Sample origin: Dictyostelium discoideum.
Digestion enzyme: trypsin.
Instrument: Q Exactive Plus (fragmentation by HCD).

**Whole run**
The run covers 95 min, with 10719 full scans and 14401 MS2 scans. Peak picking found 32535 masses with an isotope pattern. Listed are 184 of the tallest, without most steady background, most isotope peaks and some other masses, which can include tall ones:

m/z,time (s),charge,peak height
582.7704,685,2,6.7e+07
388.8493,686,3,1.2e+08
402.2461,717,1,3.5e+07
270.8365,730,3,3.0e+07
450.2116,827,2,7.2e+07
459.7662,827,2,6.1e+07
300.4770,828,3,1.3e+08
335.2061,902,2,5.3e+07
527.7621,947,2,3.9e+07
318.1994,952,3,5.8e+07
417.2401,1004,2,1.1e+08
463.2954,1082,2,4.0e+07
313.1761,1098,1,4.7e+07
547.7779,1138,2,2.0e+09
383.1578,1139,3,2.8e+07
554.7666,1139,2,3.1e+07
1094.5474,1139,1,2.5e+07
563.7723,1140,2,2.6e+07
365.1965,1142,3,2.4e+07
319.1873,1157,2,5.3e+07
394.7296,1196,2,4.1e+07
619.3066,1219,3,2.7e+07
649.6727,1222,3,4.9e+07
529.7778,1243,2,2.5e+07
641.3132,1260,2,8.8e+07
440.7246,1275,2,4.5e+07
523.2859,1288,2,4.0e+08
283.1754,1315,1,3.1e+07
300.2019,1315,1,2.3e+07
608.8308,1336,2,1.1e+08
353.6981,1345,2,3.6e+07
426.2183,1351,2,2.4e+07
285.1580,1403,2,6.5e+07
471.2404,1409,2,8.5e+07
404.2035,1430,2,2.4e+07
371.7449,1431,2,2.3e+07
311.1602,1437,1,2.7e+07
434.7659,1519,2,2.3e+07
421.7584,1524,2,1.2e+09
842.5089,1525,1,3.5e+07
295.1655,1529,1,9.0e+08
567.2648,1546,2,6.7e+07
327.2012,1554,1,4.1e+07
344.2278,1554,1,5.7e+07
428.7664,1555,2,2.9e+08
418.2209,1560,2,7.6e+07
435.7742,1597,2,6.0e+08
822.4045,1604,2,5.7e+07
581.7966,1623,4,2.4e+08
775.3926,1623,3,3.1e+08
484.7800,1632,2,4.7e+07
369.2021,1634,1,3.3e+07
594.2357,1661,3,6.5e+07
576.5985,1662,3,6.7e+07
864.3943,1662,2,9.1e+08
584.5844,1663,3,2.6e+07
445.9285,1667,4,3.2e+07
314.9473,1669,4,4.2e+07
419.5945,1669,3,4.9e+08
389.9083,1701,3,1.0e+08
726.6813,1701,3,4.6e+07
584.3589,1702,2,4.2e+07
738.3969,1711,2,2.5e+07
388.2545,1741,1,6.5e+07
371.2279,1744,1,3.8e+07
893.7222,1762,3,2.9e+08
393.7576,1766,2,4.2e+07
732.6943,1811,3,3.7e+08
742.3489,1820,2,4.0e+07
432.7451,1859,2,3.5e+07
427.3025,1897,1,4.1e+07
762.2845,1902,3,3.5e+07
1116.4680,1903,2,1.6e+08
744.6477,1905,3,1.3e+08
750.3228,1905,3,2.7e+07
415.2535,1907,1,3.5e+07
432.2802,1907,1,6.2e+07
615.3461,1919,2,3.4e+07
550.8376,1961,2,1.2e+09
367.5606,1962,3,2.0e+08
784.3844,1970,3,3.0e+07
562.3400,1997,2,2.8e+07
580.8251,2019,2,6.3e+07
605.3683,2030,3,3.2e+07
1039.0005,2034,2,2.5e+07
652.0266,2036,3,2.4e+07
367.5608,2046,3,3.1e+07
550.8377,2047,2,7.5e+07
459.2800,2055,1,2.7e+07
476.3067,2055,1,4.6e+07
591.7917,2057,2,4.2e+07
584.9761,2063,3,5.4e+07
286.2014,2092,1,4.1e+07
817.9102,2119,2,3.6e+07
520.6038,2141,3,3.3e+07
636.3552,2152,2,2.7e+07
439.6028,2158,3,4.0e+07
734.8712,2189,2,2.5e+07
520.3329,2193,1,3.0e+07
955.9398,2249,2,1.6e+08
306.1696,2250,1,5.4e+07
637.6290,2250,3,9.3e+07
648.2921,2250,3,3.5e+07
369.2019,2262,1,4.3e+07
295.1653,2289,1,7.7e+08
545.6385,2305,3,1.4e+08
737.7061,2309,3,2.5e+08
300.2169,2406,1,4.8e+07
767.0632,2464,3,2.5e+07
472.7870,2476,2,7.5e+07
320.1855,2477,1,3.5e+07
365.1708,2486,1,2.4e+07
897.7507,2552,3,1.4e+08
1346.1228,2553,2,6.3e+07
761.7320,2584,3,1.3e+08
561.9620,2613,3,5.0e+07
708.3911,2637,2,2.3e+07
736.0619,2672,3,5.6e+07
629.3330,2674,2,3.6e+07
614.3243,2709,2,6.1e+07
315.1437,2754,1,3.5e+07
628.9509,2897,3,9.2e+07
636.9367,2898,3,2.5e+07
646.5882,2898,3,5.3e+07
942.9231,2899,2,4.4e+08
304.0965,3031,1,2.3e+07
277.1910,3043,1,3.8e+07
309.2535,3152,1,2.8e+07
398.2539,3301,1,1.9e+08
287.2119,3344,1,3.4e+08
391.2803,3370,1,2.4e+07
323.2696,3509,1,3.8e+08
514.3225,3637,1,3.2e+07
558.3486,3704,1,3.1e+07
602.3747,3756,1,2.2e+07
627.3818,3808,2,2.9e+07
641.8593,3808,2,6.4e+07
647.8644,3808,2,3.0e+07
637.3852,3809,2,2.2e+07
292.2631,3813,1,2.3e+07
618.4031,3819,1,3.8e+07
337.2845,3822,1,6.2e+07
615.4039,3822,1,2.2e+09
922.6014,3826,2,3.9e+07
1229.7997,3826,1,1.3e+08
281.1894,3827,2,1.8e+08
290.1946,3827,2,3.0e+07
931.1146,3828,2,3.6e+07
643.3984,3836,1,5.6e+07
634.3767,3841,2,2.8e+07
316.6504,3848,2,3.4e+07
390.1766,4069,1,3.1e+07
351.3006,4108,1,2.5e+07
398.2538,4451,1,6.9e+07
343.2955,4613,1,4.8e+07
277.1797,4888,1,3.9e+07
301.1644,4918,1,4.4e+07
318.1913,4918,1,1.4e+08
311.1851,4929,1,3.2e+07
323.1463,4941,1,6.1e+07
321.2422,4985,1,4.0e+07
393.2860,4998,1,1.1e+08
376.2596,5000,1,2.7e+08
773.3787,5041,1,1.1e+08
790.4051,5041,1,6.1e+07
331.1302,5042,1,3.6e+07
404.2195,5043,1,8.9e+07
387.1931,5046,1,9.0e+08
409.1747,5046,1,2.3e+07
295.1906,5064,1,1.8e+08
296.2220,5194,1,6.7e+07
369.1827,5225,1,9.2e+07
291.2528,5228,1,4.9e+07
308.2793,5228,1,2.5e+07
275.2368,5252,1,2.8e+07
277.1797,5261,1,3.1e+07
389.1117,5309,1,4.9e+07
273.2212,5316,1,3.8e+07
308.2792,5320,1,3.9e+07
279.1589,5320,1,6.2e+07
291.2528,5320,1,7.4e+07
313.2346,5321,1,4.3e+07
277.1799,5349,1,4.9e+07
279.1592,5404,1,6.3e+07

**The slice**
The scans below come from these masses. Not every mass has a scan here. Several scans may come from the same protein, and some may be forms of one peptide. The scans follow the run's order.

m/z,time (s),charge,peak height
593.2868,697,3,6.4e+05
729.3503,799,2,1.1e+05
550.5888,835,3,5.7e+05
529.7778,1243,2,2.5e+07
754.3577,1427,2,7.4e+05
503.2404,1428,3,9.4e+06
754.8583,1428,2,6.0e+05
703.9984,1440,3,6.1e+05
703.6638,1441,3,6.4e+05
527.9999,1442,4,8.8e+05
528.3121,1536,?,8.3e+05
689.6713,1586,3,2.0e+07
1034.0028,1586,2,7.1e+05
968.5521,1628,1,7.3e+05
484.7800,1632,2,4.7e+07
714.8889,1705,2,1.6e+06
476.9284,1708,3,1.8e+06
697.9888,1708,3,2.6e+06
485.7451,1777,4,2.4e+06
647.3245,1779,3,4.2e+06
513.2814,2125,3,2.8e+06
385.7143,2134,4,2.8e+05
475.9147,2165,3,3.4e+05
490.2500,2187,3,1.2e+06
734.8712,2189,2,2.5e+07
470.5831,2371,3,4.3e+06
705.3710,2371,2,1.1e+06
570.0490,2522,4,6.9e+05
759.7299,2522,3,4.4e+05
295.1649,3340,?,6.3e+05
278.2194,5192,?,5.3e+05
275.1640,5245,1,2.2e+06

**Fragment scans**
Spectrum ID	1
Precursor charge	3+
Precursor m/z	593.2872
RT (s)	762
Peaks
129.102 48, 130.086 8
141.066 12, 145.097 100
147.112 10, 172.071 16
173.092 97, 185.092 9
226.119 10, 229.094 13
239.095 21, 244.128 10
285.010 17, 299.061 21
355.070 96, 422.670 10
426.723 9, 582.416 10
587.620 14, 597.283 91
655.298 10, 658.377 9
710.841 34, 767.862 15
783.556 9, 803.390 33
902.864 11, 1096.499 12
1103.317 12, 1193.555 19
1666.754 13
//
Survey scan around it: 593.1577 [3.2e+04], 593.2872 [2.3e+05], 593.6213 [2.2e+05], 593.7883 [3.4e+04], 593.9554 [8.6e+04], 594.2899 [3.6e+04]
Likeliest peptide: TAANGGLPPNHDEDNKK - 0.90
Fragment matches: [(147.112, "y1 +K"), (1096.499, "y9"), (1193.555, "y10 +P"), (597.283, "y10²⁺"), (710.841, "y13²⁺ +GGL"), (767.862, "y14²⁺ +N"), (803.390, "y15²⁺ +A"), (173.092, "b2 +TA"), (244.128, "b3 +A"), (129.102, "y1-H2O"), (130.086, "y1-NH3"), (226.119, "b3-H2O"), (145.097, "a2"), (172.071, "internal-NG"), (229.094, "internal-NGG")]

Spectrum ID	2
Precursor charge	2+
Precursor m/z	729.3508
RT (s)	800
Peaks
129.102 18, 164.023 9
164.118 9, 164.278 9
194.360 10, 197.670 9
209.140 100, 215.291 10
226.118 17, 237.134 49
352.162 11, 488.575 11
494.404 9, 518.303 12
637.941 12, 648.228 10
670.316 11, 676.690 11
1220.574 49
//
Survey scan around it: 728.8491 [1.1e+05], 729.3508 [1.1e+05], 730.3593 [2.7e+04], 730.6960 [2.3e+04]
Likeliest peptide: HVDEDTIEENKK with an M+1 precursor - 0.80
Fragment matches: [(518.303, "y4"), (1220.574, "y10"), (237.134, "b2 +HV"), (352.162, "b3 +D"), (129.102, "y1-H2O"), (209.140, "a2")]

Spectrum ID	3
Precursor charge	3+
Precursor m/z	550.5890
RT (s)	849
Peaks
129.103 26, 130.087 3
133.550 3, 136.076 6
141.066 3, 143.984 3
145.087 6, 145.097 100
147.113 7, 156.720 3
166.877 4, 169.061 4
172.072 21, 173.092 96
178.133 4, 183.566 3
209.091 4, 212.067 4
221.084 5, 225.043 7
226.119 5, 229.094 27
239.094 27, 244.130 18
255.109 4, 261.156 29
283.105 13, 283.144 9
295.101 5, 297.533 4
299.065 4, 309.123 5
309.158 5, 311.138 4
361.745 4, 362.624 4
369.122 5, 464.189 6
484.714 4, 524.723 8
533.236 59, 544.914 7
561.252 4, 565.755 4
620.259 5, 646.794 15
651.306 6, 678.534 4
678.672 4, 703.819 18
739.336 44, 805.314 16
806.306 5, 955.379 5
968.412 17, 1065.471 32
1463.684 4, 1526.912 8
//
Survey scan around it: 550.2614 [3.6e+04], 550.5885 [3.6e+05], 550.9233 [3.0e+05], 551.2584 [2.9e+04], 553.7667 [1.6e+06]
Compared with scan 1, the neutral mass is about 128.09 Da lighter. Recurring here: scan 1's b2, b3 and y1. Shifted by that mass, divided by the ion's charge: that scan's y9 to 968.412 (y8 here), y10 to 1065.471 (y9 here), y10²⁺ to 533.236 (y9²⁺ here), y13²⁺ to 646.794 (y12²⁺ here), y14²⁺ to 703.819 (y13²⁺ here).
Likeliest peptide: TAANGGLPPNHDEDNK - 0.99
Fragment matches: [(147.113, "y1 +K"), (261.156, "y2 +N"), (620.259, "y5 +DED"), (968.412, "y8 +PNH"), (484.714, "y8²⁺"), (1065.471, "y9 +P"), (533.236, "y9²⁺"), (646.794, "y12²⁺ +GGL"), (703.819, "y13²⁺ +N"), (739.336, "y14²⁺ +A"), (173.092, "b2 +TA"), (244.130, "b3 +A"), (129.103, "y1-H2O"), (130.087, "y1-NH3"), (524.723, "y9-NH3²⁺"), (226.119, "b3-H2O"), (145.097, "a2"), (544.914, "precursor-NH3³⁺"), (172.072, "internal-NG"), (229.094, "internal-NGG"), (309.158, "internal-PPN"), (464.189, "internal-PNHD")]

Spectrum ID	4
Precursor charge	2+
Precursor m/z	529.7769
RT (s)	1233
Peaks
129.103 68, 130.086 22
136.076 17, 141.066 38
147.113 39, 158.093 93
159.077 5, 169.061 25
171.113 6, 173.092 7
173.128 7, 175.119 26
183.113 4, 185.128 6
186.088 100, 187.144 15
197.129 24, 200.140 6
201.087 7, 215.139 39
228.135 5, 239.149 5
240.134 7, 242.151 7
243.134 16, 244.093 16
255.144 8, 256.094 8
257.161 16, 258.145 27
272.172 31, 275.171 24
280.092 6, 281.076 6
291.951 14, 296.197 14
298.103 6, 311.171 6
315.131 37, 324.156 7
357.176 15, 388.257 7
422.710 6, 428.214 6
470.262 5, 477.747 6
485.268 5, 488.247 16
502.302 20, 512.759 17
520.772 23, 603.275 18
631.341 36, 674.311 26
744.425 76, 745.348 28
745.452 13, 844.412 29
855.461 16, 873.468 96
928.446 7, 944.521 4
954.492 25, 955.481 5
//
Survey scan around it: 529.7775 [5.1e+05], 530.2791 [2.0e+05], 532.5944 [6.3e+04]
Likeliest peptide: NAELENIQK - 0.99
Fragment matches: [(147.113, "y1 +K"), (275.171, "y2 +Q"), (388.257, "y3 +I"), (502.302, "y4 +N"), (631.341, "y5 +E"), (744.425, "y6 +L"), (873.468, "y7 +E"), (186.088, "b2 +NA"), (315.131, "b3 +E"), (428.214, "b4 +L"), (129.103, "y1-H2O"), (130.086, "y1-NH3"), (257.161, "y2-H2O"), (258.145, "y2-NH3"), (485.268, "y4-NH3"), (855.461, "y7-H2O"), (169.061, "b2-NH3"), (298.103, "b3-NH3"), (158.093, "a2"), (520.772, "precursor-H2O²⁺"), (173.092, "internal-AE-CO"), (200.140, "internal-NI-CO"), (201.087, "internal-AE"), (215.139, "internal-EL-CO"), (228.135, "internal-NI"), (242.151, "internal-IQ"), (243.134, "internal-EL"), (244.093, "internal-EN"), (357.176, "internal-LEN"), (470.262, "internal-LENI")]

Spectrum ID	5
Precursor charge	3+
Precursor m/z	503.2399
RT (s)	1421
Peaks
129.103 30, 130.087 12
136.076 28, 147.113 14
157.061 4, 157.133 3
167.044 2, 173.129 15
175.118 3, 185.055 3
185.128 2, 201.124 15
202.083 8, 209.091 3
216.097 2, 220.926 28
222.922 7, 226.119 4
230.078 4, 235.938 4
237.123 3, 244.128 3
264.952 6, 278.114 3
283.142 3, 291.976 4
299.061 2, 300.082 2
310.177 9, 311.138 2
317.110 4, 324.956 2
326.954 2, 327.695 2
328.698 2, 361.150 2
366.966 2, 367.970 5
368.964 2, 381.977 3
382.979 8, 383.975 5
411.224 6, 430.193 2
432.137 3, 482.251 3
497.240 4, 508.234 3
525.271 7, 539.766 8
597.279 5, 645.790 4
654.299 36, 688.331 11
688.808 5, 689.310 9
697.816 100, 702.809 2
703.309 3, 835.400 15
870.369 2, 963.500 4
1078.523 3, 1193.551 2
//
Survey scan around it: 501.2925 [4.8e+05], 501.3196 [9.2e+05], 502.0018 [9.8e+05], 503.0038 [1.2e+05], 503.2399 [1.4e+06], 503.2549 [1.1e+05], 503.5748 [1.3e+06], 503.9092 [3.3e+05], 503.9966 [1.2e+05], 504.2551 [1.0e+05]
Likeliest peptide: ISNDDKFYNTYK - 0.99
Fragment matches: [(147.113, "y1 +K"), (310.177, "y2 +Y"), (411.224, "y3 +T"), (525.271, "y4 +N"), (688.331, "y5 +Y"), (835.400, "y6 +F"), (963.500, "y7 +K"), (482.251, "y7²⁺"), (1078.523, "y8 +D"), (539.766, "y8²⁺"), (1193.551, "y9 +D"), (597.279, "y9²⁺"), (654.299, "y10²⁺ +N"), (697.816, "y11²⁺ +S"), (201.124, "b2 +IS"), (430.193, "b4 +ND"), (129.103, "y1-H2O"), (130.087, "y1-NH3"), (645.790, "y10-NH3²⁺"), (688.808, "y11-H2O²⁺"), (689.310, "y11-NH3²⁺"), (173.129, "a2"), (497.240, "precursor-H2O³⁺"), (202.083, "internal-SN"), (216.097, "internal-NT"), (230.078, "internal-ND"), (244.128, "internal-DK"), (278.114, "internal-YN"), (283.142, "internal-FY-CO"), (311.138, "internal-FY"), (317.110, "internal-SND"), (432.137, "internal-SNDD"), (136.076, "imm Y")]

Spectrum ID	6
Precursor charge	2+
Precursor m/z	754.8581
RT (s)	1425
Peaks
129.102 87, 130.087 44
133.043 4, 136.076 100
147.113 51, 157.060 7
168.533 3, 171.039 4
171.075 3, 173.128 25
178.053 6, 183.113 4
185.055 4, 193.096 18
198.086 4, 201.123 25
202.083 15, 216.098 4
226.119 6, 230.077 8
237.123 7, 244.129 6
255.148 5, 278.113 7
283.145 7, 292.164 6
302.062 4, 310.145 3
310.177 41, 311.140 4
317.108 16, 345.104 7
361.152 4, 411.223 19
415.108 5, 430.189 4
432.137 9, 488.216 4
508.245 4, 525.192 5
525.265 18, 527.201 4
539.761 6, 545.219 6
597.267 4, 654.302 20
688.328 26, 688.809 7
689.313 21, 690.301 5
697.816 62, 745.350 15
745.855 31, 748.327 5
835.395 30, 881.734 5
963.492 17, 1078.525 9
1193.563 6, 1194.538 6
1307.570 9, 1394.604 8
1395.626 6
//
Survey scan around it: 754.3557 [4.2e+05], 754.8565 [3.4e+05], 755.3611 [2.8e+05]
Likeliest peptide: ISNDDKFYNTYK with an M+1 precursor - 0.99
Fragment matches: [(147.113, "y1 +K"), (310.177, "y2 +Y"), (411.223, "y3 +T"), (525.265, "y4 +N"), (688.328, "y5 +Y"), (835.395, "y6 +F"), (963.492, "y7 +K"), (1078.525, "y8 +D"), (539.761, "y8²⁺"), (1193.563, "y9 +D"), (597.267, "y9²⁺"), (1307.570, "y10 +N"), (654.302, "y10²⁺"), (1394.604, "y11 +S"), (697.816, "y11²⁺"), (201.123, "b2 +IS"), (430.189, "b4 +ND"), (545.219, "b5 +D"), (129.102, "y1-H2O"), (130.087, "y1-NH3"), (292.164, "y2-H2O"), (508.245, "y4-NH3"), (688.809, "y11-H2O²⁺"), (689.313, "y11-NH3²⁺"), (183.113, "b2-H2O"), (527.201, "b5-H2O"), (173.128, "a2"), (745.350, "precursor-H2O²⁺"), (745.855, "precursor-NH3²⁺"), (198.086, "internal-NT-H2O"), (202.083, "internal-SN"), (216.098, "internal-NT"), (230.077, "internal-ND"), (244.129, "internal-DK"), (278.113, "internal-YN"), (283.145, "internal-FY-CO"), (311.140, "internal-FY"), (317.108, "internal-SND"), (345.104, "internal-NDD"), (432.137, "internal-SNDD"), (136.076, "imm Y")]

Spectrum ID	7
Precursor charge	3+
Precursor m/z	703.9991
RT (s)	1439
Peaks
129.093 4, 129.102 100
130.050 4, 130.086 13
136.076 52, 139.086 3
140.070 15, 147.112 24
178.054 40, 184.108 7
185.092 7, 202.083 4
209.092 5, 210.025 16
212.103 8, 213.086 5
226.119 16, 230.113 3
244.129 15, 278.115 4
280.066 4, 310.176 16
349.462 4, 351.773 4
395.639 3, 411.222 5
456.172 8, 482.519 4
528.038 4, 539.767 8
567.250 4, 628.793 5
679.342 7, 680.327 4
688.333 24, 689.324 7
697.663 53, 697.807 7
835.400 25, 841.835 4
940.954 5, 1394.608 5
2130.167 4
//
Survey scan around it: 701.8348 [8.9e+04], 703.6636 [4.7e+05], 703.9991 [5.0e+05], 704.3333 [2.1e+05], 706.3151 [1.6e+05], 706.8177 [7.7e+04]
Likeliest peptide: QTEDKISNDDKFYNTYK with an M+1 precursor - 0.99
Fragment matches: [(147.112, "y1 +K"), (310.176, "y2 +Y"), (411.222, "y3 +T"), (688.333, "y5 +YN"), (835.400, "y6 +F"), (539.767, "y8²⁺ +DK"), (1394.608, "y11 +SND"), (697.807, "y11²⁺"), (230.113, "b2 +QT"), (129.102, "y1-H2O"), (130.086, "y1-NH3"), (212.103, "b2-H2O"), (213.086, "b2-NH3"), (456.172, "b4-H2O"), (628.793, "b11-H2O²⁺"), (697.663, "precursor-H2O³⁺"), (202.083, "internal-SN"), (244.129, "internal-DK"), (278.115, "internal-YN"), (136.076, "imm Y")]

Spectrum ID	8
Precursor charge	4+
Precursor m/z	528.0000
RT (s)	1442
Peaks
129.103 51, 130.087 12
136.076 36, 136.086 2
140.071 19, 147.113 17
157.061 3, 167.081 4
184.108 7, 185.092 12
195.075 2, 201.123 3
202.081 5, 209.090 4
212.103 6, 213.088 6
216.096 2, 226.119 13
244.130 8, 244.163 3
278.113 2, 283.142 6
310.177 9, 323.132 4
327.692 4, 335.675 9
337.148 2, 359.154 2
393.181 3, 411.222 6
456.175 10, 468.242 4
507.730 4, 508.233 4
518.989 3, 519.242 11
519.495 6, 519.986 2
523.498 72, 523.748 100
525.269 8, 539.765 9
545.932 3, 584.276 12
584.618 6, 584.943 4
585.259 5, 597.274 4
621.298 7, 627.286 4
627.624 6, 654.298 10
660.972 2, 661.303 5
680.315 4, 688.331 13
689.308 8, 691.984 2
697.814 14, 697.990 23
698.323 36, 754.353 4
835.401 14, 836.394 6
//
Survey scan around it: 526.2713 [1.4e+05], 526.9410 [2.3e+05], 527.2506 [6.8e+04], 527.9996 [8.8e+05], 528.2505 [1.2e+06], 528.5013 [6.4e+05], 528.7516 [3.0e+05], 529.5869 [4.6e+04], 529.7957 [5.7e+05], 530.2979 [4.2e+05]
Relative to scan 5, the neutral mass is about 601.27 Da heavier. The peaks in common include that scan's y3, y4, y5, y6, y8²⁺, y9²⁺, y10²⁺ and y11²⁺.
Likeliest peptide: QTEDKISNDDKFYNTYK - 0.99
Fragment matches: [(147.113, "y1 +K"), (310.177, "y2 +Y"), (411.222, "y3 +T"), (525.269, "y4 +N"), (688.331, "y5 +Y"), (835.401, "y6 +F"), (539.765, "y8²⁺ +DK"), (597.274, "y9²⁺ +D"), (654.298, "y10²⁺ +N"), (697.814, "y11²⁺ +S"), (754.353, "y12²⁺ +I"), (545.932, "y13³⁺ +K"), (584.276, "y14³⁺ +D"), (627.286, "y15³⁺ +E"), (660.972, "y16³⁺ +T"), (359.154, "b3 +QTE"), (129.103, "y1-H2O"), (130.087, "y1-NH3"), (508.233, "y4-NH3"), (689.308, "y11-NH3²⁺"), (212.103, "b2-H2O"), (213.088, "b2-NH3"), (456.175, "b4-H2O"), (585.259, "b5-NH3"), (698.323, "b6-NH3"), (393.181, "b7-NH3²⁺"), (507.730, "b9-NH3²⁺"), (523.498, "precursor-H2O⁴⁺"), (523.748, "precursor-NH3⁴⁺"), (201.123, "internal-IS"), (202.081, "internal-SN"), (216.096, "internal-NT"), (244.130, "internal-DK"), (278.113, "internal-YN"), (136.076, "imm Y"), (627.624, "y15³⁺ iso1")]

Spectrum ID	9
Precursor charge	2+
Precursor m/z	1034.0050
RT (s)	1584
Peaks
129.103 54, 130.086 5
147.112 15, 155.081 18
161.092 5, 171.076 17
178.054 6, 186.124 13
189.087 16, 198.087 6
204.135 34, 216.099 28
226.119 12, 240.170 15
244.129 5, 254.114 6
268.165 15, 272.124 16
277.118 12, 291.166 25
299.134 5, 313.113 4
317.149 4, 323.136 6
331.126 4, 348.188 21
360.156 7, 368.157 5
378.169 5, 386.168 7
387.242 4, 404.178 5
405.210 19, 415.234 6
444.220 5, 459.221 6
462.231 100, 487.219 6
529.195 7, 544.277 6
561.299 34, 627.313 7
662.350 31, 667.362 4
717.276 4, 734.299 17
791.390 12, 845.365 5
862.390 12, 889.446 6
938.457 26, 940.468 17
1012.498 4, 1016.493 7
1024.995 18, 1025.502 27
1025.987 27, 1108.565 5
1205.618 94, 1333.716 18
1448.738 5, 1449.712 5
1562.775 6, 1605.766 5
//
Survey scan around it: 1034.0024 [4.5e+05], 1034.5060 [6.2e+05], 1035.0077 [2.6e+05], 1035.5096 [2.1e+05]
Likeliest peptide: TSTNTNDKPGIFETVGGGSGK - 0.99
Fragment matches: [(147.112, "y1 +K"), (204.135, "y2 +G"), (291.166, "y3 +S"), (348.188, "y4 +G"), (405.210, "y5 +G"), (462.231, "y6 +G"), (561.299, "y7 +V"), (662.350, "y8 +T"), (791.390, "y9 +E"), (938.457, "y10 +F"), (1108.565, "y12 +GI"), (1205.618, "y13 +P"), (1333.716, "y14 +K"), (667.362, "y14²⁺"), (1448.738, "y15 +D"), (1562.775, "y16 +N"), (889.446, "y18²⁺ +NT"), (189.087, "b2 +TS"), (404.178, "b4 +TN"), (734.299, "b7 +TND"), (862.390, "b8 +K"), (1605.766, "b15"), (129.103, "y1-H2O"), (130.086, "y1-NH3"), (186.124, "y2-H2O"), (444.220, "y6-H2O"), (544.277, "y7-NH3"), (171.076, "b2-H2O"), (272.124, "b3-H2O"), (386.168, "b4-H2O"), (487.219, "b5-H2O"), (845.365, "b8-NH3"), (161.092, "a2"), (1024.995, "precursor-H2O²⁺"), (155.081, "internal-PG"), (198.087, "internal-TN-H2O"), (216.099, "internal-TN"), (244.129, "internal-DK"), (268.165, "internal-PGI"), (277.118, "internal-FE"), (313.113, "internal-TND-H2O"), (331.126, "internal-TND"), (360.156, "internal-FET-H2O"), (378.169, "internal-FET"), (415.234, "internal-PGIF"), (459.221, "internal-TNDK"), (1025.502, "precursor-H2O²⁺ iso1")]

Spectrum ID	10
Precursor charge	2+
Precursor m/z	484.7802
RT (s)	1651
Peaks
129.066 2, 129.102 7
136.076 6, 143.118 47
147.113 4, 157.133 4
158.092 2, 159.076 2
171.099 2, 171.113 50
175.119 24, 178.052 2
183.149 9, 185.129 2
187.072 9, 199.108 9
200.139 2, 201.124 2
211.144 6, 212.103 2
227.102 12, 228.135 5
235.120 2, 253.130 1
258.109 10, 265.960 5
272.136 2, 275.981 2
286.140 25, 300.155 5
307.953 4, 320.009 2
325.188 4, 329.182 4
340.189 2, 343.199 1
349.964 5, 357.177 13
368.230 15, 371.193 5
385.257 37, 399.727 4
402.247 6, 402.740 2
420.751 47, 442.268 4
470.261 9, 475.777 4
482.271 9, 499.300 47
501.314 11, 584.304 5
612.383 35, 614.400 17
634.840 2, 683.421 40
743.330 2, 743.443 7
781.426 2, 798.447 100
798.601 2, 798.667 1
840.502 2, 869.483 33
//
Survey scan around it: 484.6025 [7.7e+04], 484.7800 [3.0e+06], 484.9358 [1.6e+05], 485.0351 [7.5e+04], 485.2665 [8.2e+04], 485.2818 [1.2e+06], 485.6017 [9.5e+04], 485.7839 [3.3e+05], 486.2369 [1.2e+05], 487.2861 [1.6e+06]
Likeliest peptide: VADALNPIR - 0.99
Fragment matches: [(175.119, "y1 +R"), (385.257, "y3 +PI"), (499.300, "y4 +N"), (612.383, "y5 +L"), (683.421, "y6 +A"), (798.447, "y7 +D"), (399.727, "y7²⁺"), (869.483, "y8 +A"), (171.113, "b2 +VA"), (286.140, "b3 +D"), (357.177, "b4 +A"), (470.261, "b5 +L"), (584.304, "b6 +N"), (158.092, "y1-NH3"), (368.230, "y3-NH3"), (482.271, "y4-NH3"), (781.426, "y7-NH3"), (143.118, "a2"), (329.182, "a4"), (442.268, "a5"), (475.777, "precursor-H2O²⁺"), (157.133, "internal-AL-CO"), (159.076, "internal-AD-CO"), (183.149, "internal-PI-CO"), (185.129, "internal-AL"), (187.072, "internal-AD"), (200.139, "internal-LN-CO"), (211.144, "internal-PI"), (212.103, "internal-NP"), (228.135, "internal-LN"), (258.109, "internal-ADA"), (300.155, "internal-DAL"), (325.188, "internal-LNP"), (371.193, "internal-ADAL")]

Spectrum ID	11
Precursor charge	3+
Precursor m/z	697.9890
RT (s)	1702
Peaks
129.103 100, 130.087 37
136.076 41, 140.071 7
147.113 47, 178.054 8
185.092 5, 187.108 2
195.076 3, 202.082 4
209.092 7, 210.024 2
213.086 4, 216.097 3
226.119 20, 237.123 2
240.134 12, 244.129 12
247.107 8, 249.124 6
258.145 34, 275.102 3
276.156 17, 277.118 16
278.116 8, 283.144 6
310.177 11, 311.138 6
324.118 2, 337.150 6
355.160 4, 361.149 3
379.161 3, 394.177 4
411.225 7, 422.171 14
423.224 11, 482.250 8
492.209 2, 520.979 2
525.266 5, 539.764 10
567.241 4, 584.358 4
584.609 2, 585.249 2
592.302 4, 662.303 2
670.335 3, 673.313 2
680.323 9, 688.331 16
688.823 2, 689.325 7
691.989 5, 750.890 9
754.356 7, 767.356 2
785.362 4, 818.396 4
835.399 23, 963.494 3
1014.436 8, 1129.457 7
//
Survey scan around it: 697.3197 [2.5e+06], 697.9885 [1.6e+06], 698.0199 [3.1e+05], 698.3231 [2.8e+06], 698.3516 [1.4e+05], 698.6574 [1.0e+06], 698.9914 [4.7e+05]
Relative to scan 8, the neutral mass is about 17.03 Da lighter. Shared peaks include that scan's y1, y2, y3, y4, y5, y6, y8²⁺ and y12²⁺.
Likeliest peptide: [-17.0265]-QTEDKISNDDKFYNTYK - 0.99
Fragment matches: [(147.113, "y1 +K"), (310.177, "y2 +Y"), (411.225, "y3 +T"), (525.266, "y4 +N"), (688.331, "y5 +Y"), (835.399, "y6 +F"), (963.494, "y7 +K"), (482.250, "y7²⁺"), (539.764, "y8²⁺ +D"), (754.356, "y12²⁺"), (818.396, "y13²⁺ +K"), (213.086, "b2 +[-17.0265]-QT"), (585.249, "b5 +EDK"), (785.362, "b7 +IS"), (1014.436, "b9 +ND"), (1129.457, "b10 +D"), (129.103, "y1-H2O"), (130.087, "y1-NH3"), (195.076, "b2-H2O"), (324.118, "b3-H2O"), (567.241, "b5-H2O"), (680.323, "b6-H2O"), (767.356, "b7-H2O"), (185.092, "a2"), (691.989, "precursor-H2O³⁺"), (202.082, "internal-SN"), (216.097, "internal-NT"), (244.129, "internal-DK"), (278.116, "internal-YN"), (283.144, "internal-FY-CO"), (311.138, "internal-FY"), (361.149, "internal-YNT-H2O"), (379.161, "internal-YNT"), (136.076, "imm Y")]

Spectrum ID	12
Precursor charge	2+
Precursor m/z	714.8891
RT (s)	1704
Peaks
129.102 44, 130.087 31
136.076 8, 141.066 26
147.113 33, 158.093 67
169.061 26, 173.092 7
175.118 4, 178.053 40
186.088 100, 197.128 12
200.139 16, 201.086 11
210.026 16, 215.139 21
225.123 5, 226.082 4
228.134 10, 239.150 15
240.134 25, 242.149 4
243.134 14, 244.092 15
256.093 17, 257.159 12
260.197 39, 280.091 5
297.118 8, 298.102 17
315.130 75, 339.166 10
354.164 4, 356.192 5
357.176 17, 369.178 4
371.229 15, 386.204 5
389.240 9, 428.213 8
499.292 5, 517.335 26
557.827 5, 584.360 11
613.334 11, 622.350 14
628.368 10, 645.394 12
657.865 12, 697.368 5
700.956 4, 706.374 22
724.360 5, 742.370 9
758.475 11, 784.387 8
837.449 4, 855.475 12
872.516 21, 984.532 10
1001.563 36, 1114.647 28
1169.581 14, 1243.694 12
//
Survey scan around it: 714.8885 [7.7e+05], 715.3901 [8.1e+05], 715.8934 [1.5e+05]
Compared with scan 4, the neutral mass is about 370.22 Da heavier. Shared peaks include that scan's b2, b3, b4 and y1. Shifted by that mass: scan 4's y2 to 645.394 (y5 here), y3 to 758.475 (y6 here), y4 to 872.516 (y7 here), y5 to 1001.563 (y8 here), y6 to 1114.647 (y9 here).
Likeliest peptide: NAELENIQKEIK - 0.99
Fragment matches: [(147.113, "y1 +K"), (260.197, "y2 +I"), (389.240, "y3 +E"), (517.335, "y4 +K"), (645.394, "y5 +Q"), (758.475, "y6 +I"), (872.516, "y7 +N"), (1001.563, "y8 +E"), (1114.647, "y9 +L"), (557.827, "y9²⁺"), (1243.694, "y10 +E"), (622.350, "y10²⁺"), (657.865, "y11²⁺ +A"), (186.088, "b2 +NA"), (315.130, "b3 +E"), (428.213, "b4 +L"), (784.387, "b7 +ENI"), (1169.581, "b10 +QKE"), (129.102, "y1-H2O"), (130.087, "y1-NH3"), (371.229, "y3-H2O"), (628.368, "y5-NH3"), (984.532, "y8-NH3"), (169.061, "b2-NH3"), (297.118, "b3-H2O"), (298.102, "b3-NH3"), (158.093, "a2"), (706.374, "precursor-NH3²⁺"), (173.092, "internal-AE-CO"), (200.139, "internal-NI-CO"), (201.086, "internal-AE"), (215.139, "internal-EL-CO"), (225.123, "internal-EL-H2O"), (226.082, "internal-EN-H2O"), (228.134, "internal-NI"), (242.149, "internal-IQ"), (243.134, "internal-EL"), (244.092, "internal-EN"), (257.159, "internal-QK"), (339.166, "internal-LEN-H2O"), (356.192, "internal-NIQ"), (357.176, "internal-LEN"), (386.204, "internal-QKE"), (499.292, "internal-IQKE")]

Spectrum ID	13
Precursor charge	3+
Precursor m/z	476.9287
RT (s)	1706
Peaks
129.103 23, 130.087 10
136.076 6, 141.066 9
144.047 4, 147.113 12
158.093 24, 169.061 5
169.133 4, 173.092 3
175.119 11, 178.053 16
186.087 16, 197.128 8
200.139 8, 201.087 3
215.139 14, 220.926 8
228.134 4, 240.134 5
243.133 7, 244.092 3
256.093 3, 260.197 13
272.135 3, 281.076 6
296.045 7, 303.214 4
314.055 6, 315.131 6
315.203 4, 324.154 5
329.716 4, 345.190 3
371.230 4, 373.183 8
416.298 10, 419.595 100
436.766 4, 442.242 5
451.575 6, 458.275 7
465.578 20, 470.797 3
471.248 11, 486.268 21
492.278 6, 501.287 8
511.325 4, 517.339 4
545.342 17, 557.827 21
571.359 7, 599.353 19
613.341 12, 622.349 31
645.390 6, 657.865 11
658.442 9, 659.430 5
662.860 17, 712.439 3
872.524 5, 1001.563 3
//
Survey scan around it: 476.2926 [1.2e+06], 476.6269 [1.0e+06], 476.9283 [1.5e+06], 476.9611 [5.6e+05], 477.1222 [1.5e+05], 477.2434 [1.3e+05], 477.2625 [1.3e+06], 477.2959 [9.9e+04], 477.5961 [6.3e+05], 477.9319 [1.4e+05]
Same neutral mass as scan 12, at another charge and at about the same time. Recurring here: that scan's y2, y4, y5, y7, y8, y9²⁺, y10²⁺ and y11²⁺.
Likeliest peptide: NAELENIQKEIK - 0.99
Fragment matches: [(147.113, "y1 +K"), (260.197, "y2 +I"), (517.339, "y4 +KE"), (645.390, "y5 +Q"), (872.524, "y7 +NI"), (436.766, "y7²⁺"), (1001.563, "y8 +E"), (501.287, "y8²⁺"), (557.827, "y9²⁺ +L"), (622.349, "y10²⁺ +E"), (657.865, "y11²⁺ +A"), (186.087, "b2 +NA"), (315.131, "b3 +E"), (129.103, "y1-H2O"), (130.087, "y1-NH3"), (371.230, "y3-H2O"), (492.278, "y8-H2O²⁺"), (613.341, "y10-H2O²⁺"), (169.061, "b2-NH3"), (158.093, "a2"), (471.248, "precursor-NH3³⁺")]

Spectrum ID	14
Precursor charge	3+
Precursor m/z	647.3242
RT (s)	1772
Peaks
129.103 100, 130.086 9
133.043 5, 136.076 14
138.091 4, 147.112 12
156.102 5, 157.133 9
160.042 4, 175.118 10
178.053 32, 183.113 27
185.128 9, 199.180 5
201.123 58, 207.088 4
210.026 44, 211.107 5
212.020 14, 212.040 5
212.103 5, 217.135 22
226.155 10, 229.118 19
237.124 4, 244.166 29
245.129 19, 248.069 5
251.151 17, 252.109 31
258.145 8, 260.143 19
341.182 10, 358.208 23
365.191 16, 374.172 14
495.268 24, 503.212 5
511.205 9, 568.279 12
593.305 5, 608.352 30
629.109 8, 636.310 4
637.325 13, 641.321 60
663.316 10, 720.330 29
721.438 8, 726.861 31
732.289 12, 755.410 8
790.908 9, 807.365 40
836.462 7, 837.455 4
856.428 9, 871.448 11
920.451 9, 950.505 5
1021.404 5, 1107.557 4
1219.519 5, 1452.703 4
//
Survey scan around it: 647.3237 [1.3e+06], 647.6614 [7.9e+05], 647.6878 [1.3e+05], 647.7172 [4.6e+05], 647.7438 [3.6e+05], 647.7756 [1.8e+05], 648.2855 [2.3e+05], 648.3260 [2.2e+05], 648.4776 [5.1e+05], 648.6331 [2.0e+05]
Likeliest peptide: EVMKPFEENDIIHNPK - 0.99
Fragment matches: [(147.112, "y1 +K"), (244.166, "y2 +P"), (358.208, "y3 +N"), (495.268, "y4 +H"), (608.352, "y5 +I"), (721.438, "y6 +I"), (836.462, "y7 +D"), (950.505, "y8 +N"), (1452.703, "y12"), (726.861, "y12²⁺"), (790.908, "y13²⁺ +K"), (856.428, "y14²⁺ +M"), (229.118, "b2 +EV"), (129.103, "y1-H2O"), (130.086, "y1-NH3"), (226.155, "y2-H2O"), (341.182, "y3-NH3"), (211.107, "b2-H2O"), (568.279, "b5-NH3"), (201.123, "a2"), (641.321, "precursor-H2O³⁺"), (365.191, "internal-IHN"), (374.172, "internal-PFE"), (503.212, "internal-PFEE"), (732.289, "internal-PFEEND")]

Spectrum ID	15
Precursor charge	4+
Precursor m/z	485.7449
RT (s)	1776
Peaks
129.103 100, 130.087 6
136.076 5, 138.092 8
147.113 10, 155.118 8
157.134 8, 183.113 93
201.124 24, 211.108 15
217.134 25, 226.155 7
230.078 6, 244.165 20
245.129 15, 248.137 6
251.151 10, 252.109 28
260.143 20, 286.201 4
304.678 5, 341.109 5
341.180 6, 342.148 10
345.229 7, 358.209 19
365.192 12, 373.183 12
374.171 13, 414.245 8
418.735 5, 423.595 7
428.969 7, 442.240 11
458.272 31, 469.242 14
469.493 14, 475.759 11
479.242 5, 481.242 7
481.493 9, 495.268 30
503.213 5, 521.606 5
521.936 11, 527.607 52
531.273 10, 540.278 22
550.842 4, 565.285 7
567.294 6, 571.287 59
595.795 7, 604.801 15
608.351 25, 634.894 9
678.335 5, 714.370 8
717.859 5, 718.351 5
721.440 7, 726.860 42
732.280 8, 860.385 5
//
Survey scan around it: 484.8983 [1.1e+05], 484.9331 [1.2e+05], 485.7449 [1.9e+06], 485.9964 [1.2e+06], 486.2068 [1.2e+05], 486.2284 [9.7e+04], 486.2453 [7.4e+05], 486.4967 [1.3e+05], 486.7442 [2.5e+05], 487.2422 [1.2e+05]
The same neutral mass as scan 14, at another charge and at about the same time. The peaks in common include scan 14's y1, y2, y3, y4, y5, y6 and y12²⁺.
Likeliest peptide: EVMKPFEENDIIHNPK - 0.99
Fragment matches: [(147.113, "y1 +K"), (244.165, "y2 +P"), (358.209, "y3 +N"), (495.268, "y4 +H"), (248.137, "y4²⁺"), (608.351, "y5 +I"), (304.678, "y5²⁺"), (721.440, "y6 +I"), (418.735, "y7²⁺ +D"), (475.759, "y8²⁺ +N"), (540.278, "y9²⁺ +E"), (604.801, "y10²⁺ +E"), (678.335, "y11²⁺ +F"), (726.860, "y12²⁺ +P"), (527.607, "y13³⁺ +K"), (571.287, "y14³⁺ +M"), (129.103, "y1-H2O"), (130.087, "y1-NH3"), (226.155, "y2-H2O"), (341.180, "y3-NH3"), (531.273, "y9-H2O²⁺"), (595.795, "y10-H2O²⁺"), (717.859, "y12-H2O²⁺"), (718.351, "y12-NH3²⁺"), (211.108, "b2-H2O"), (342.148, "b3-H2O"), (567.294, "b5-H2O"), (714.370, "b6-H2O"), (201.124, "a2"), (481.242, "precursor-H2O⁴⁺"), (481.493, "precursor-NH3⁴⁺"), (217.134, "internal-PF-CO"), (230.078, "internal-ND"), (245.129, "internal-PF"), (251.151, "internal-IH"), (252.109, "internal-HN"), (260.143, "internal-MK"), (365.192, "internal-IHN"), (374.171, "internal-PFE"), (503.213, "internal-PFEE"), (732.280, "internal-PFEEND")]

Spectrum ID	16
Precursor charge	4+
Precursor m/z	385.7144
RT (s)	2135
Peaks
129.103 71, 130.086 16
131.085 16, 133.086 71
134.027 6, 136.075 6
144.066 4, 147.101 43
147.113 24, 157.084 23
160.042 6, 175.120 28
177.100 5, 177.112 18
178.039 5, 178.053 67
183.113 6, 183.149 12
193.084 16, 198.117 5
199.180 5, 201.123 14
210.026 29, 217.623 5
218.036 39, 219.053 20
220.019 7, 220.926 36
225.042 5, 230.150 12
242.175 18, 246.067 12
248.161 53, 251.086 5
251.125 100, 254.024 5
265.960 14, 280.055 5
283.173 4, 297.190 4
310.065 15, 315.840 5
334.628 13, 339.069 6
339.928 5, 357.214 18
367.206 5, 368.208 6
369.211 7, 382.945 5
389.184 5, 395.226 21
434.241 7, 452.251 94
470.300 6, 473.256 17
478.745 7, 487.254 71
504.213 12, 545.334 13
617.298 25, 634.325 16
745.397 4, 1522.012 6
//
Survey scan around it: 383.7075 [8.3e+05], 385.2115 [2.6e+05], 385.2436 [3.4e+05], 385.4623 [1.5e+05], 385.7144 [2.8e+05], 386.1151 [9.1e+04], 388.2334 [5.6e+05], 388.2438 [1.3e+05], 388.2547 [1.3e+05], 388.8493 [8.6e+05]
Likeliest peptide: KMEDIKEVLGFTK with an M+2 precursor - 0.99
Fragment matches: [(147.113, "y1 +K"), (248.161, "y2 +T"), (395.226, "y3 +F"), (198.117, "y3²⁺"), (452.251, "y4 +G"), (283.173, "y5²⁺ +L"), (389.184, "b3 +KME"), (504.213, "b4 +D"), (617.298, "b5 +I"), (745.397, "b6 +K"), (487.254, "b8²⁺ +EV"), (129.103, "y1-H2O"), (130.086, "y1-NH3"), (230.150, "y2-H2O"), (434.241, "y4-H2O"), (217.623, "y4-H2O²⁺"), (478.745, "b8-NH3²⁺"), (357.214, "internal-DIK"), (470.300, "internal-IKEV")]

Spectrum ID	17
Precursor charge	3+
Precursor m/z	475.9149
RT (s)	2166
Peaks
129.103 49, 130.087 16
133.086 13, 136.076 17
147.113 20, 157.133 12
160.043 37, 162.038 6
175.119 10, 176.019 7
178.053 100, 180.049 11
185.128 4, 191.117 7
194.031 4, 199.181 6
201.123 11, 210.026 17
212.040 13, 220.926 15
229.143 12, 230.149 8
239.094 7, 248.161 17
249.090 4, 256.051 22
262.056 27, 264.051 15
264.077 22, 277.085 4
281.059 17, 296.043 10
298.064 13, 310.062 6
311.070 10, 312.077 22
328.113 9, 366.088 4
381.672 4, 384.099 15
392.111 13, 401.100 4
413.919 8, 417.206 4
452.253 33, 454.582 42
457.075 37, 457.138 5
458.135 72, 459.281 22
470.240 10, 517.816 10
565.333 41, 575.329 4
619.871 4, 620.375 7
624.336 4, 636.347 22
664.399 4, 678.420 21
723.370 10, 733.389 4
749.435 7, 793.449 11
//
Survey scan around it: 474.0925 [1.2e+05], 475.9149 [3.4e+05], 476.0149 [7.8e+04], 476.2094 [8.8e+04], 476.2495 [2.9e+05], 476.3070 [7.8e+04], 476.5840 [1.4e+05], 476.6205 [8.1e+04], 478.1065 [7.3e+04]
Likeliest peptide: M[+15.9949]EDIKEVLGFTK - 0.99
Fragment matches: [(147.113, "y1 +K"), (248.161, "y2 +T"), (452.253, "y4 +GF"), (565.333, "y5 +L"), (664.399, "y6 +V"), (793.449, "y7 +E"), (517.816, "y9²⁺ +IK"), (575.329, "y10²⁺ +D"), (277.085, "b2 +M[+15.9949]E"), (392.111, "b3 +D"), (381.672, "b6²⁺ +IKE"), (129.103, "y1-H2O"), (130.087, "y1-NH3"), (230.149, "y2-H2O"), (328.113, "b3-CH4SO"), (249.090, "a2"), (454.582, "precursor-CH4SO³⁺"), (470.240, "precursor-NH3³⁺")]

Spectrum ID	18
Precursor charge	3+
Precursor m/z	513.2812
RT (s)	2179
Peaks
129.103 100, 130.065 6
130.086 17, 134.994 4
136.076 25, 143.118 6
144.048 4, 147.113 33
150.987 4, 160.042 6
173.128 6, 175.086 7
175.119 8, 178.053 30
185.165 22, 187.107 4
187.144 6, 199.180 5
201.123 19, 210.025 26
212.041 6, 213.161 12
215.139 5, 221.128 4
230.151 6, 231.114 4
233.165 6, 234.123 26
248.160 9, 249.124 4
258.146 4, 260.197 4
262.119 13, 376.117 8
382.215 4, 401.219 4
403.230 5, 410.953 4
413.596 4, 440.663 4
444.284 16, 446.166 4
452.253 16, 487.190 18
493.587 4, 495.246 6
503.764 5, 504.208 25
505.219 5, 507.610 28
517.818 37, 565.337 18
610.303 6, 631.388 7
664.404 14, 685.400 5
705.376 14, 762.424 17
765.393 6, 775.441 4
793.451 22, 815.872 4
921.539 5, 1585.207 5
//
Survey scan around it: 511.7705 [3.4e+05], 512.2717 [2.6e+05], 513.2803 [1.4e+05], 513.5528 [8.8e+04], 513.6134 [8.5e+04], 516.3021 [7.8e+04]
Relative to scan 17, this peptide measures about 112.10 Da heavier. Recurring here: that scan's y1, y2, y4, y5, y6, y7 and y9²⁺. Moved by the same mass: that scan's b3 to 504.208 (b4 here).
Likeliest peptide: KMEDIKEVLGFTK - 0.99
Fragment matches: [(147.113, "y1 +K"), (248.160, "y2 +T"), (452.253, "y4 +GF"), (565.337, "y5 +L"), (664.404, "y6 +V"), (793.451, "y7 +E"), (921.539, "y8 +K"), (517.818, "y9²⁺ +I"), (705.376, "y12²⁺ +MED"), (504.208, "b4"), (129.103, "y1-H2O"), (130.086, "y1-NH3"), (230.151, "y2-H2O"), (775.441, "y7-H2O"), (487.190, "b4-NH3"), (507.610, "precursor-NH3³⁺"), (376.117, "internal-MED")]

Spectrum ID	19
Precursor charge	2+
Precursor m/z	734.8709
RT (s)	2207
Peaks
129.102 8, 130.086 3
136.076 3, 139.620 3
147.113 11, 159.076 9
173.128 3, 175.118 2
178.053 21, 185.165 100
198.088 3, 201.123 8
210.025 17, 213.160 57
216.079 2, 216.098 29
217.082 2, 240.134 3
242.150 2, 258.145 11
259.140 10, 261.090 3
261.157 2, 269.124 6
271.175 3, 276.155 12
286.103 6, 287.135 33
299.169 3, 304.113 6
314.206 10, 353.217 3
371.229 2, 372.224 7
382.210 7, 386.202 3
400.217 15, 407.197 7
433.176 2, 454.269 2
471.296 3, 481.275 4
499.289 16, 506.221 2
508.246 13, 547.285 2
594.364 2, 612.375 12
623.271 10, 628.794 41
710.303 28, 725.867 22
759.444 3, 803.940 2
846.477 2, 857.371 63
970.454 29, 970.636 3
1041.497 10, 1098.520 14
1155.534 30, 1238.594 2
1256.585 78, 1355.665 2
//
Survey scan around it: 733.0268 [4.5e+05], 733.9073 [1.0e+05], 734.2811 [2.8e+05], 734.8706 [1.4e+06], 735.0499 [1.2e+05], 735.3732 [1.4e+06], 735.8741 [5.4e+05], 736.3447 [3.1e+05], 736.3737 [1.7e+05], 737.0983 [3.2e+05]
Likeliest peptide: IVTGGAIFSDTMEK - 0.99
Fragment matches: [(147.113, "y1 +K"), (276.155, "y2 +E"), (407.197, "y3 +M"), (508.246, "y4 +T"), (623.271, "y5 +D"), (710.303, "y6 +S"), (857.371, "y7 +F"), (970.454, "y8 +I"), (1041.497, "y9 +A"), (1098.520, "y10 +G"), (1155.534, "y11 +G"), (1256.585, "y12 +T"), (628.794, "y12²⁺"), (1355.665, "y13 +V"), (213.160, "b2 +IV"), (314.206, "b3 +T"), (371.229, "b4 +G"), (499.289, "b6 +GA"), (612.375, "b7 +I"), (759.444, "b8 +F"), (846.477, "b9 +S"), (129.102, "y1-H2O"), (130.086, "y1-NH3"), (258.145, "y2-H2O"), (1238.594, "y12-H2O"), (353.217, "b4-H2O"), (481.275, "b6-H2O"), (594.364, "b7-H2O"), (185.165, "a2"), (471.296, "a6"), (725.867, "precursor-H2O²⁺"), (159.076, "internal-TG"), (173.128, "internal-VT-CO"), (198.088, "internal-TGG-H2O"), (201.123, "internal-VT"), (216.098, "internal-TGG"), (217.082, "internal-DT"), (242.150, "internal-GAI"), (261.090, "internal-ME"), (286.103, "internal-SDT-H2O"), (287.135, "internal-TGGA"), (304.113, "internal-SDT")]

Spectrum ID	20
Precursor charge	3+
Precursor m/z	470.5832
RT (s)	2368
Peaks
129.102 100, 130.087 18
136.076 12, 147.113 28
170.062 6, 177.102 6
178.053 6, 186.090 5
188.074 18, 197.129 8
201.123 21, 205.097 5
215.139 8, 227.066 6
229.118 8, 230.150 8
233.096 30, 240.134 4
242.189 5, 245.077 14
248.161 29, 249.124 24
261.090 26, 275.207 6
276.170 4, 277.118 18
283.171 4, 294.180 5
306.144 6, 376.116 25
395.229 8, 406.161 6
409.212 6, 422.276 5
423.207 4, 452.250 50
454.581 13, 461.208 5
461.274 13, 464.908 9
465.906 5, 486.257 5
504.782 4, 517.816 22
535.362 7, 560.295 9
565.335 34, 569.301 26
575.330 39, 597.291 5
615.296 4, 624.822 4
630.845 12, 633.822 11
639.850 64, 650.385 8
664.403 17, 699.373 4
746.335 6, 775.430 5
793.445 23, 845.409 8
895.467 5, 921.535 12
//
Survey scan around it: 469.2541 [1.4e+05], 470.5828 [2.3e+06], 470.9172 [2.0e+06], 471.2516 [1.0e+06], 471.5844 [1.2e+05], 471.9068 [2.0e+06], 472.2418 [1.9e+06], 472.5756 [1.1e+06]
Against scan 17, the neutral mass is about 16.00 Da lighter. Recurring here: scan 17's y1, y2, y4, y5, y6, y7, y9²⁺ and y10²⁺. Shifted by that mass: scan 17's b2 to 261.090, b3 to 376.116.
Likeliest peptide: MEDIKEVLGFTK - 0.99
Fragment matches: [(147.113, "y1 +K"), (248.161, "y2 +T"), (395.229, "y3 +F"), (452.250, "y4 +G"), (565.335, "y5 +L"), (283.171, "y5²⁺"), (664.403, "y6 +V"), (793.445, "y7 +E"), (921.535, "y8 +K"), (461.274, "y8²⁺"), (517.816, "y9²⁺ +I"), (575.330, "y10²⁺ +D"), (639.850, "y11²⁺ +E"), (261.090, "b2 +ME"), (376.116, "b3 +D"), (746.335, "b6 +IKE"), (845.409, "b7 +V"), (423.207, "b7²⁺"), (129.102, "y1-H2O"), (130.087, "y1-NH3"), (230.150, "y2-H2O"), (775.430, "y7-H2O"), (630.845, "y11-H2O²⁺"), (233.096, "a2"), (464.908, "precursor-NH3³⁺"), (177.102, "internal-GF-CO"), (201.123, "internal-DI-CO"), (205.097, "internal-GF"), (227.066, "internal-ED-H2O"), (229.118, "internal-DI"), (245.077, "internal-ED"), (249.124, "internal-FT"), (306.144, "internal-GFT"), (486.257, "internal-EDIK")]

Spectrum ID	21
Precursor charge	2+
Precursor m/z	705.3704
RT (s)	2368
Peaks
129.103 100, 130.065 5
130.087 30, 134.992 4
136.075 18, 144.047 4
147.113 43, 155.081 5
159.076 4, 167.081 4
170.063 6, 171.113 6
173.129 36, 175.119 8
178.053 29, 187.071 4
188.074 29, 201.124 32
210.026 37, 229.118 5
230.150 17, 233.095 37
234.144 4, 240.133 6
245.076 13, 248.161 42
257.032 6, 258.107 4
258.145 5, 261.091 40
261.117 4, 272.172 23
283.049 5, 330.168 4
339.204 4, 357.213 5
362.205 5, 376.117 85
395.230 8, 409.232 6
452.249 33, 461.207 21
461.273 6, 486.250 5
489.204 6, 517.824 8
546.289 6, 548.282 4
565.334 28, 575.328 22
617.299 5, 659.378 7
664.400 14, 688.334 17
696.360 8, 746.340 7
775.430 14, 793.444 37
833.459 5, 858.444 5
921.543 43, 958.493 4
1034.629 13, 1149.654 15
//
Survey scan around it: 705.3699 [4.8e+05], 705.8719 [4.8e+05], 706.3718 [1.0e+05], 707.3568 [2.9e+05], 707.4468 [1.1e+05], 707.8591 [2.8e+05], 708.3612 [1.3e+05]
Same neutral mass as scan 20, at another charge and at about the same time. Recurring here: scan 20's y4, y5, y6, y7, y8, y8²⁺, y9²⁺ and y10²⁺.
Likeliest peptide: MEDIKEVLGFTK - 0.99
Fragment matches: [(147.113, "y1 +K"), (248.161, "y2 +T"), (395.230, "y3 +F"), (452.249, "y4 +G"), (565.334, "y5 +L"), (664.400, "y6 +V"), (793.444, "y7 +E"), (921.543, "y8 +K"), (461.273, "y8²⁺"), (1034.629, "y9 +I"), (517.824, "y9²⁺"), (1149.654, "y10 +D"), (575.328, "y10²⁺"), (261.091, "b2 +ME"), (376.117, "b3 +D"), (489.204, "b4 +I"), (617.299, "b5 +K"), (746.340, "b6 +E"), (958.493, "b8 +VL"), (129.103, "y1-H2O"), (130.087, "y1-NH3"), (230.150, "y2-H2O"), (775.430, "y7-H2O"), (233.095, "a2"), (461.207, "a4"), (696.360, "precursor-H2O²⁺"), (171.113, "internal-LG"), (201.124, "internal-DI-CO"), (229.118, "internal-DI"), (240.133, "internal-KE-H2O"), (245.076, "internal-ED"), (258.145, "internal-KE"), (357.213, "internal-DIK")]

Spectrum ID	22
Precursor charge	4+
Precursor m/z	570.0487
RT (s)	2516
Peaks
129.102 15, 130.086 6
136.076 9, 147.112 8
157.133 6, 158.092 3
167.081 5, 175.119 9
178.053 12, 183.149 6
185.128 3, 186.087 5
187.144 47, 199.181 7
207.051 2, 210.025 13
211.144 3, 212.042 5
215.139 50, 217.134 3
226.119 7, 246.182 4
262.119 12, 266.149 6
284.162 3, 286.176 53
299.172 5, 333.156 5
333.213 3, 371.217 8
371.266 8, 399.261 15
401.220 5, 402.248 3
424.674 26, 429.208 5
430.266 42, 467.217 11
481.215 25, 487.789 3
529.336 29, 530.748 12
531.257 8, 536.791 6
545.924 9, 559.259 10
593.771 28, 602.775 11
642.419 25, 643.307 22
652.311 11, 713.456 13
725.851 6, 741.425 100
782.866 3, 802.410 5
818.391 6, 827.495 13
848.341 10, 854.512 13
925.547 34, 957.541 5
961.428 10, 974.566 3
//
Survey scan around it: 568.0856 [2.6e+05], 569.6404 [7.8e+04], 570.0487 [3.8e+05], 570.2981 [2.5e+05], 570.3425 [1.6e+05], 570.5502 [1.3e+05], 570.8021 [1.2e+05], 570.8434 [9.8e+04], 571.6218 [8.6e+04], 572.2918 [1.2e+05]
Likeliest peptide: NHGHSNSGGLVGSVFNAIVPSVK - 0.99
Fragment matches: [(147.112, "y1 +K"), (246.182, "y2 +V"), (333.213, "y3 +S"), (430.266, "y4 +P"), (529.336, "y5 +V"), (642.419, "y6 +I"), (713.456, "y7 +A"), (827.495, "y8 +N"), (974.566, "y9 +F"), (487.789, "y9²⁺"), (848.341, "b9"), (424.674, "b9²⁺"), (961.428, "b10 +L"), (481.215, "b10²⁺"), (530.748, "b11²⁺ +V"), (559.259, "b12²⁺ +G"), (602.775, "b13²⁺ +S"), (652.311, "b14²⁺ +V"), (725.851, "b15²⁺ +F"), (782.866, "b16²⁺ +N"), (818.391, "b17²⁺ +A"), (545.924, "b17³⁺"), (129.102, "y1-H2O"), (130.086, "y1-NH3"), (957.541, "y9-NH3"), (593.771, "b13-H2O²⁺"), (643.307, "b14-H2O²⁺"), (266.149, "internal-VPS-H2O"), (284.162, "internal-VPS"), (299.172, "internal-NAI"), (333.156, "internal-FNA")]
Probably mixed in: TLALPLENLR (2+), giving y1 175.119, b2 215.139, b3 286.176, b4 399.261, y3 402.248, y6 741.425, y7 854.512, y8 925.547

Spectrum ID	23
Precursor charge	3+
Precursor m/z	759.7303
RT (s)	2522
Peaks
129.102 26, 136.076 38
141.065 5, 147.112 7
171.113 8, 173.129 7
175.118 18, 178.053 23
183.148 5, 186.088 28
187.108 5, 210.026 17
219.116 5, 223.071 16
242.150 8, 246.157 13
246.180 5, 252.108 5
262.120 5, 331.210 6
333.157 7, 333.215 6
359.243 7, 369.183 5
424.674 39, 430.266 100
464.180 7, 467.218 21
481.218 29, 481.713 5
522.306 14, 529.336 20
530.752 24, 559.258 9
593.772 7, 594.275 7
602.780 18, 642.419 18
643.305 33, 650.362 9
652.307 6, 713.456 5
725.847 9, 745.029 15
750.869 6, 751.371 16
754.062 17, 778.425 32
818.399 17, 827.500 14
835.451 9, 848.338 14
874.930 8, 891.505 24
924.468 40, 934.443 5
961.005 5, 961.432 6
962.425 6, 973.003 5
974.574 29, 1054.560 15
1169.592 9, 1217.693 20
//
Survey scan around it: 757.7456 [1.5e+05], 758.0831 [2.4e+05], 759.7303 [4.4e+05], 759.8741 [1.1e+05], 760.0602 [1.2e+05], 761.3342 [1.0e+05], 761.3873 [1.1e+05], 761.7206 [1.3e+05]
The same neutral mass as scan 22, at another charge and at about the same time. Shared peaks include scan 22's y2, y3, y4, y5, y6, y7, y8 and y9.
Likeliest peptide: NHGHSNSGGLVGSVFNAIVPSVK - 0.99
Fragment matches: [(147.112, "y1 +K"), (246.180, "y2 +V"), (333.215, "y3 +S"), (430.266, "y4 +P"), (529.336, "y5 +V"), (642.419, "y6 +I"), (713.456, "y7 +A"), (827.500, "y8 +N"), (974.574, "y9 +F"), (1217.693, "y12 +GSV"), (252.108, "b2 +NH"), (848.338, "b9"), (424.674, "b9²⁺"), (961.432, "b10 +L"), (481.218, "b10²⁺"), (530.752, "b11²⁺ +V"), (559.258, "b12²⁺ +G"), (602.780, "b13²⁺ +S"), (652.307, "b14²⁺ +V"), (725.847, "b15²⁺ +F"), (818.399, "b17²⁺ +NA"), (874.930, "b18²⁺ +I"), (924.468, "b19²⁺ +V"), (973.003, "b20²⁺ +P"), (129.102, "y1-H2O"), (650.362, "y13-NH3²⁺"), (593.772, "b13-H2O²⁺"), (643.305, "b14-H2O²⁺"), (754.062, "precursor-NH3³⁺"), (171.113, "internal-GL"), (186.088, "internal-NA"), (187.108, "internal-SV"), (262.120, "internal-FN"), (333.157, "internal-FNA"), (594.275, "b13-H2O²⁺ iso1")]

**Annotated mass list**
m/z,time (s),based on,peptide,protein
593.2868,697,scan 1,TAANGGLPPNHDEDNKK,DDB_G0290685
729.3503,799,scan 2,HVDEDTIEENKK with an M+1 precursor (uncertain),"DDB_G0290685, if the peptide is right"
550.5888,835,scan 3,TAANGGLPPNHDEDNK,DDB_G0290685
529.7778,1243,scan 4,NAELENIQK,DDB_G0290685
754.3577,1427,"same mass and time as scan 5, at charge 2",ISNDDKFYNTYK,DDB_G0290685
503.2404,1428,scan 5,ISNDDKFYNTYK,DDB_G0290685
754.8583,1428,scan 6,ISNDDKFYNTYK with an M+1 precursor,DDB_G0290685
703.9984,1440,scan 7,QTEDKISNDDKFYNTYK with an M+1 precursor,DDB_G0290685
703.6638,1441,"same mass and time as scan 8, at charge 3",QTEDKISNDDKFYNTYK,DDB_G0290685
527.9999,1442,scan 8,QTEDKISNDDKFYNTYK,DDB_G0290685
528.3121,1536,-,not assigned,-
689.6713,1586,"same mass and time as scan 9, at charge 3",TSTNTNDKPGIFETVGGGSGK,DDB_G0290685
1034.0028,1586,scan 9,TSTNTNDKPGIFETVGGGSGK,DDB_G0290685
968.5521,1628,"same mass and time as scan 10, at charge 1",VADALNPIR,DDB_G0290685
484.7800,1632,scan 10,VADALNPIR,DDB_G0290685
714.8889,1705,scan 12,NAELENIQKEIK,DDB_G0290685
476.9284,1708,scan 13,NAELENIQKEIK,DDB_G0290685
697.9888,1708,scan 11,[-17.0265]-QTEDKISNDDKFYNTYK,DDB_G0290685
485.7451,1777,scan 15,EVMKPFEENDIIHNPK,DDB_G0290685
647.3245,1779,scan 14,EVMKPFEENDIIHNPK,DDB_G0290685
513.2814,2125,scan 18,KMEDIKEVLGFTK,DDB_G0290685
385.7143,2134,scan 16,KMEDIKEVLGFTK with an M+2 precursor,DDB_G0290685
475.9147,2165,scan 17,M[+15.9949]EDIKEVLGFTK,DDB_G0290685
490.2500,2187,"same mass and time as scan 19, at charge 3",IVTGGAIFSDTMEK,DDB_G0290685
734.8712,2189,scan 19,IVTGGAIFSDTMEK,DDB_G0290685
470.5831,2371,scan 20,MEDIKEVLGFTK,DDB_G0290685
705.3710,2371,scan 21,MEDIKEVLGFTK,DDB_G0290685
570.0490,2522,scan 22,NHGHSNSGGLVGSVFNAIVPSVK,DDB_G0290685
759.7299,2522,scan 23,NHGHSNSGGLVGSVFNAIVPSVK,DDB_G0290685
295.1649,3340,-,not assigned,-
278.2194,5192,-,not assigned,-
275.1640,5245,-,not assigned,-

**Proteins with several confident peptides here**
- Scans 1, 3, 4, 5, 6, 7, 8, 9, 10, 11, 12, 13, 14, 15, 16, 17, 18, 19, 20, 21, 22 and 23: 13 peptides of Uncharacterized protein DDB_G0290685 (DDB_G0290685, Q54G14). These scans cover residues 123-138, 151-180, 193-215, 220-248 and 311-354 of its 1081 residues. Scan 2 may belong here too.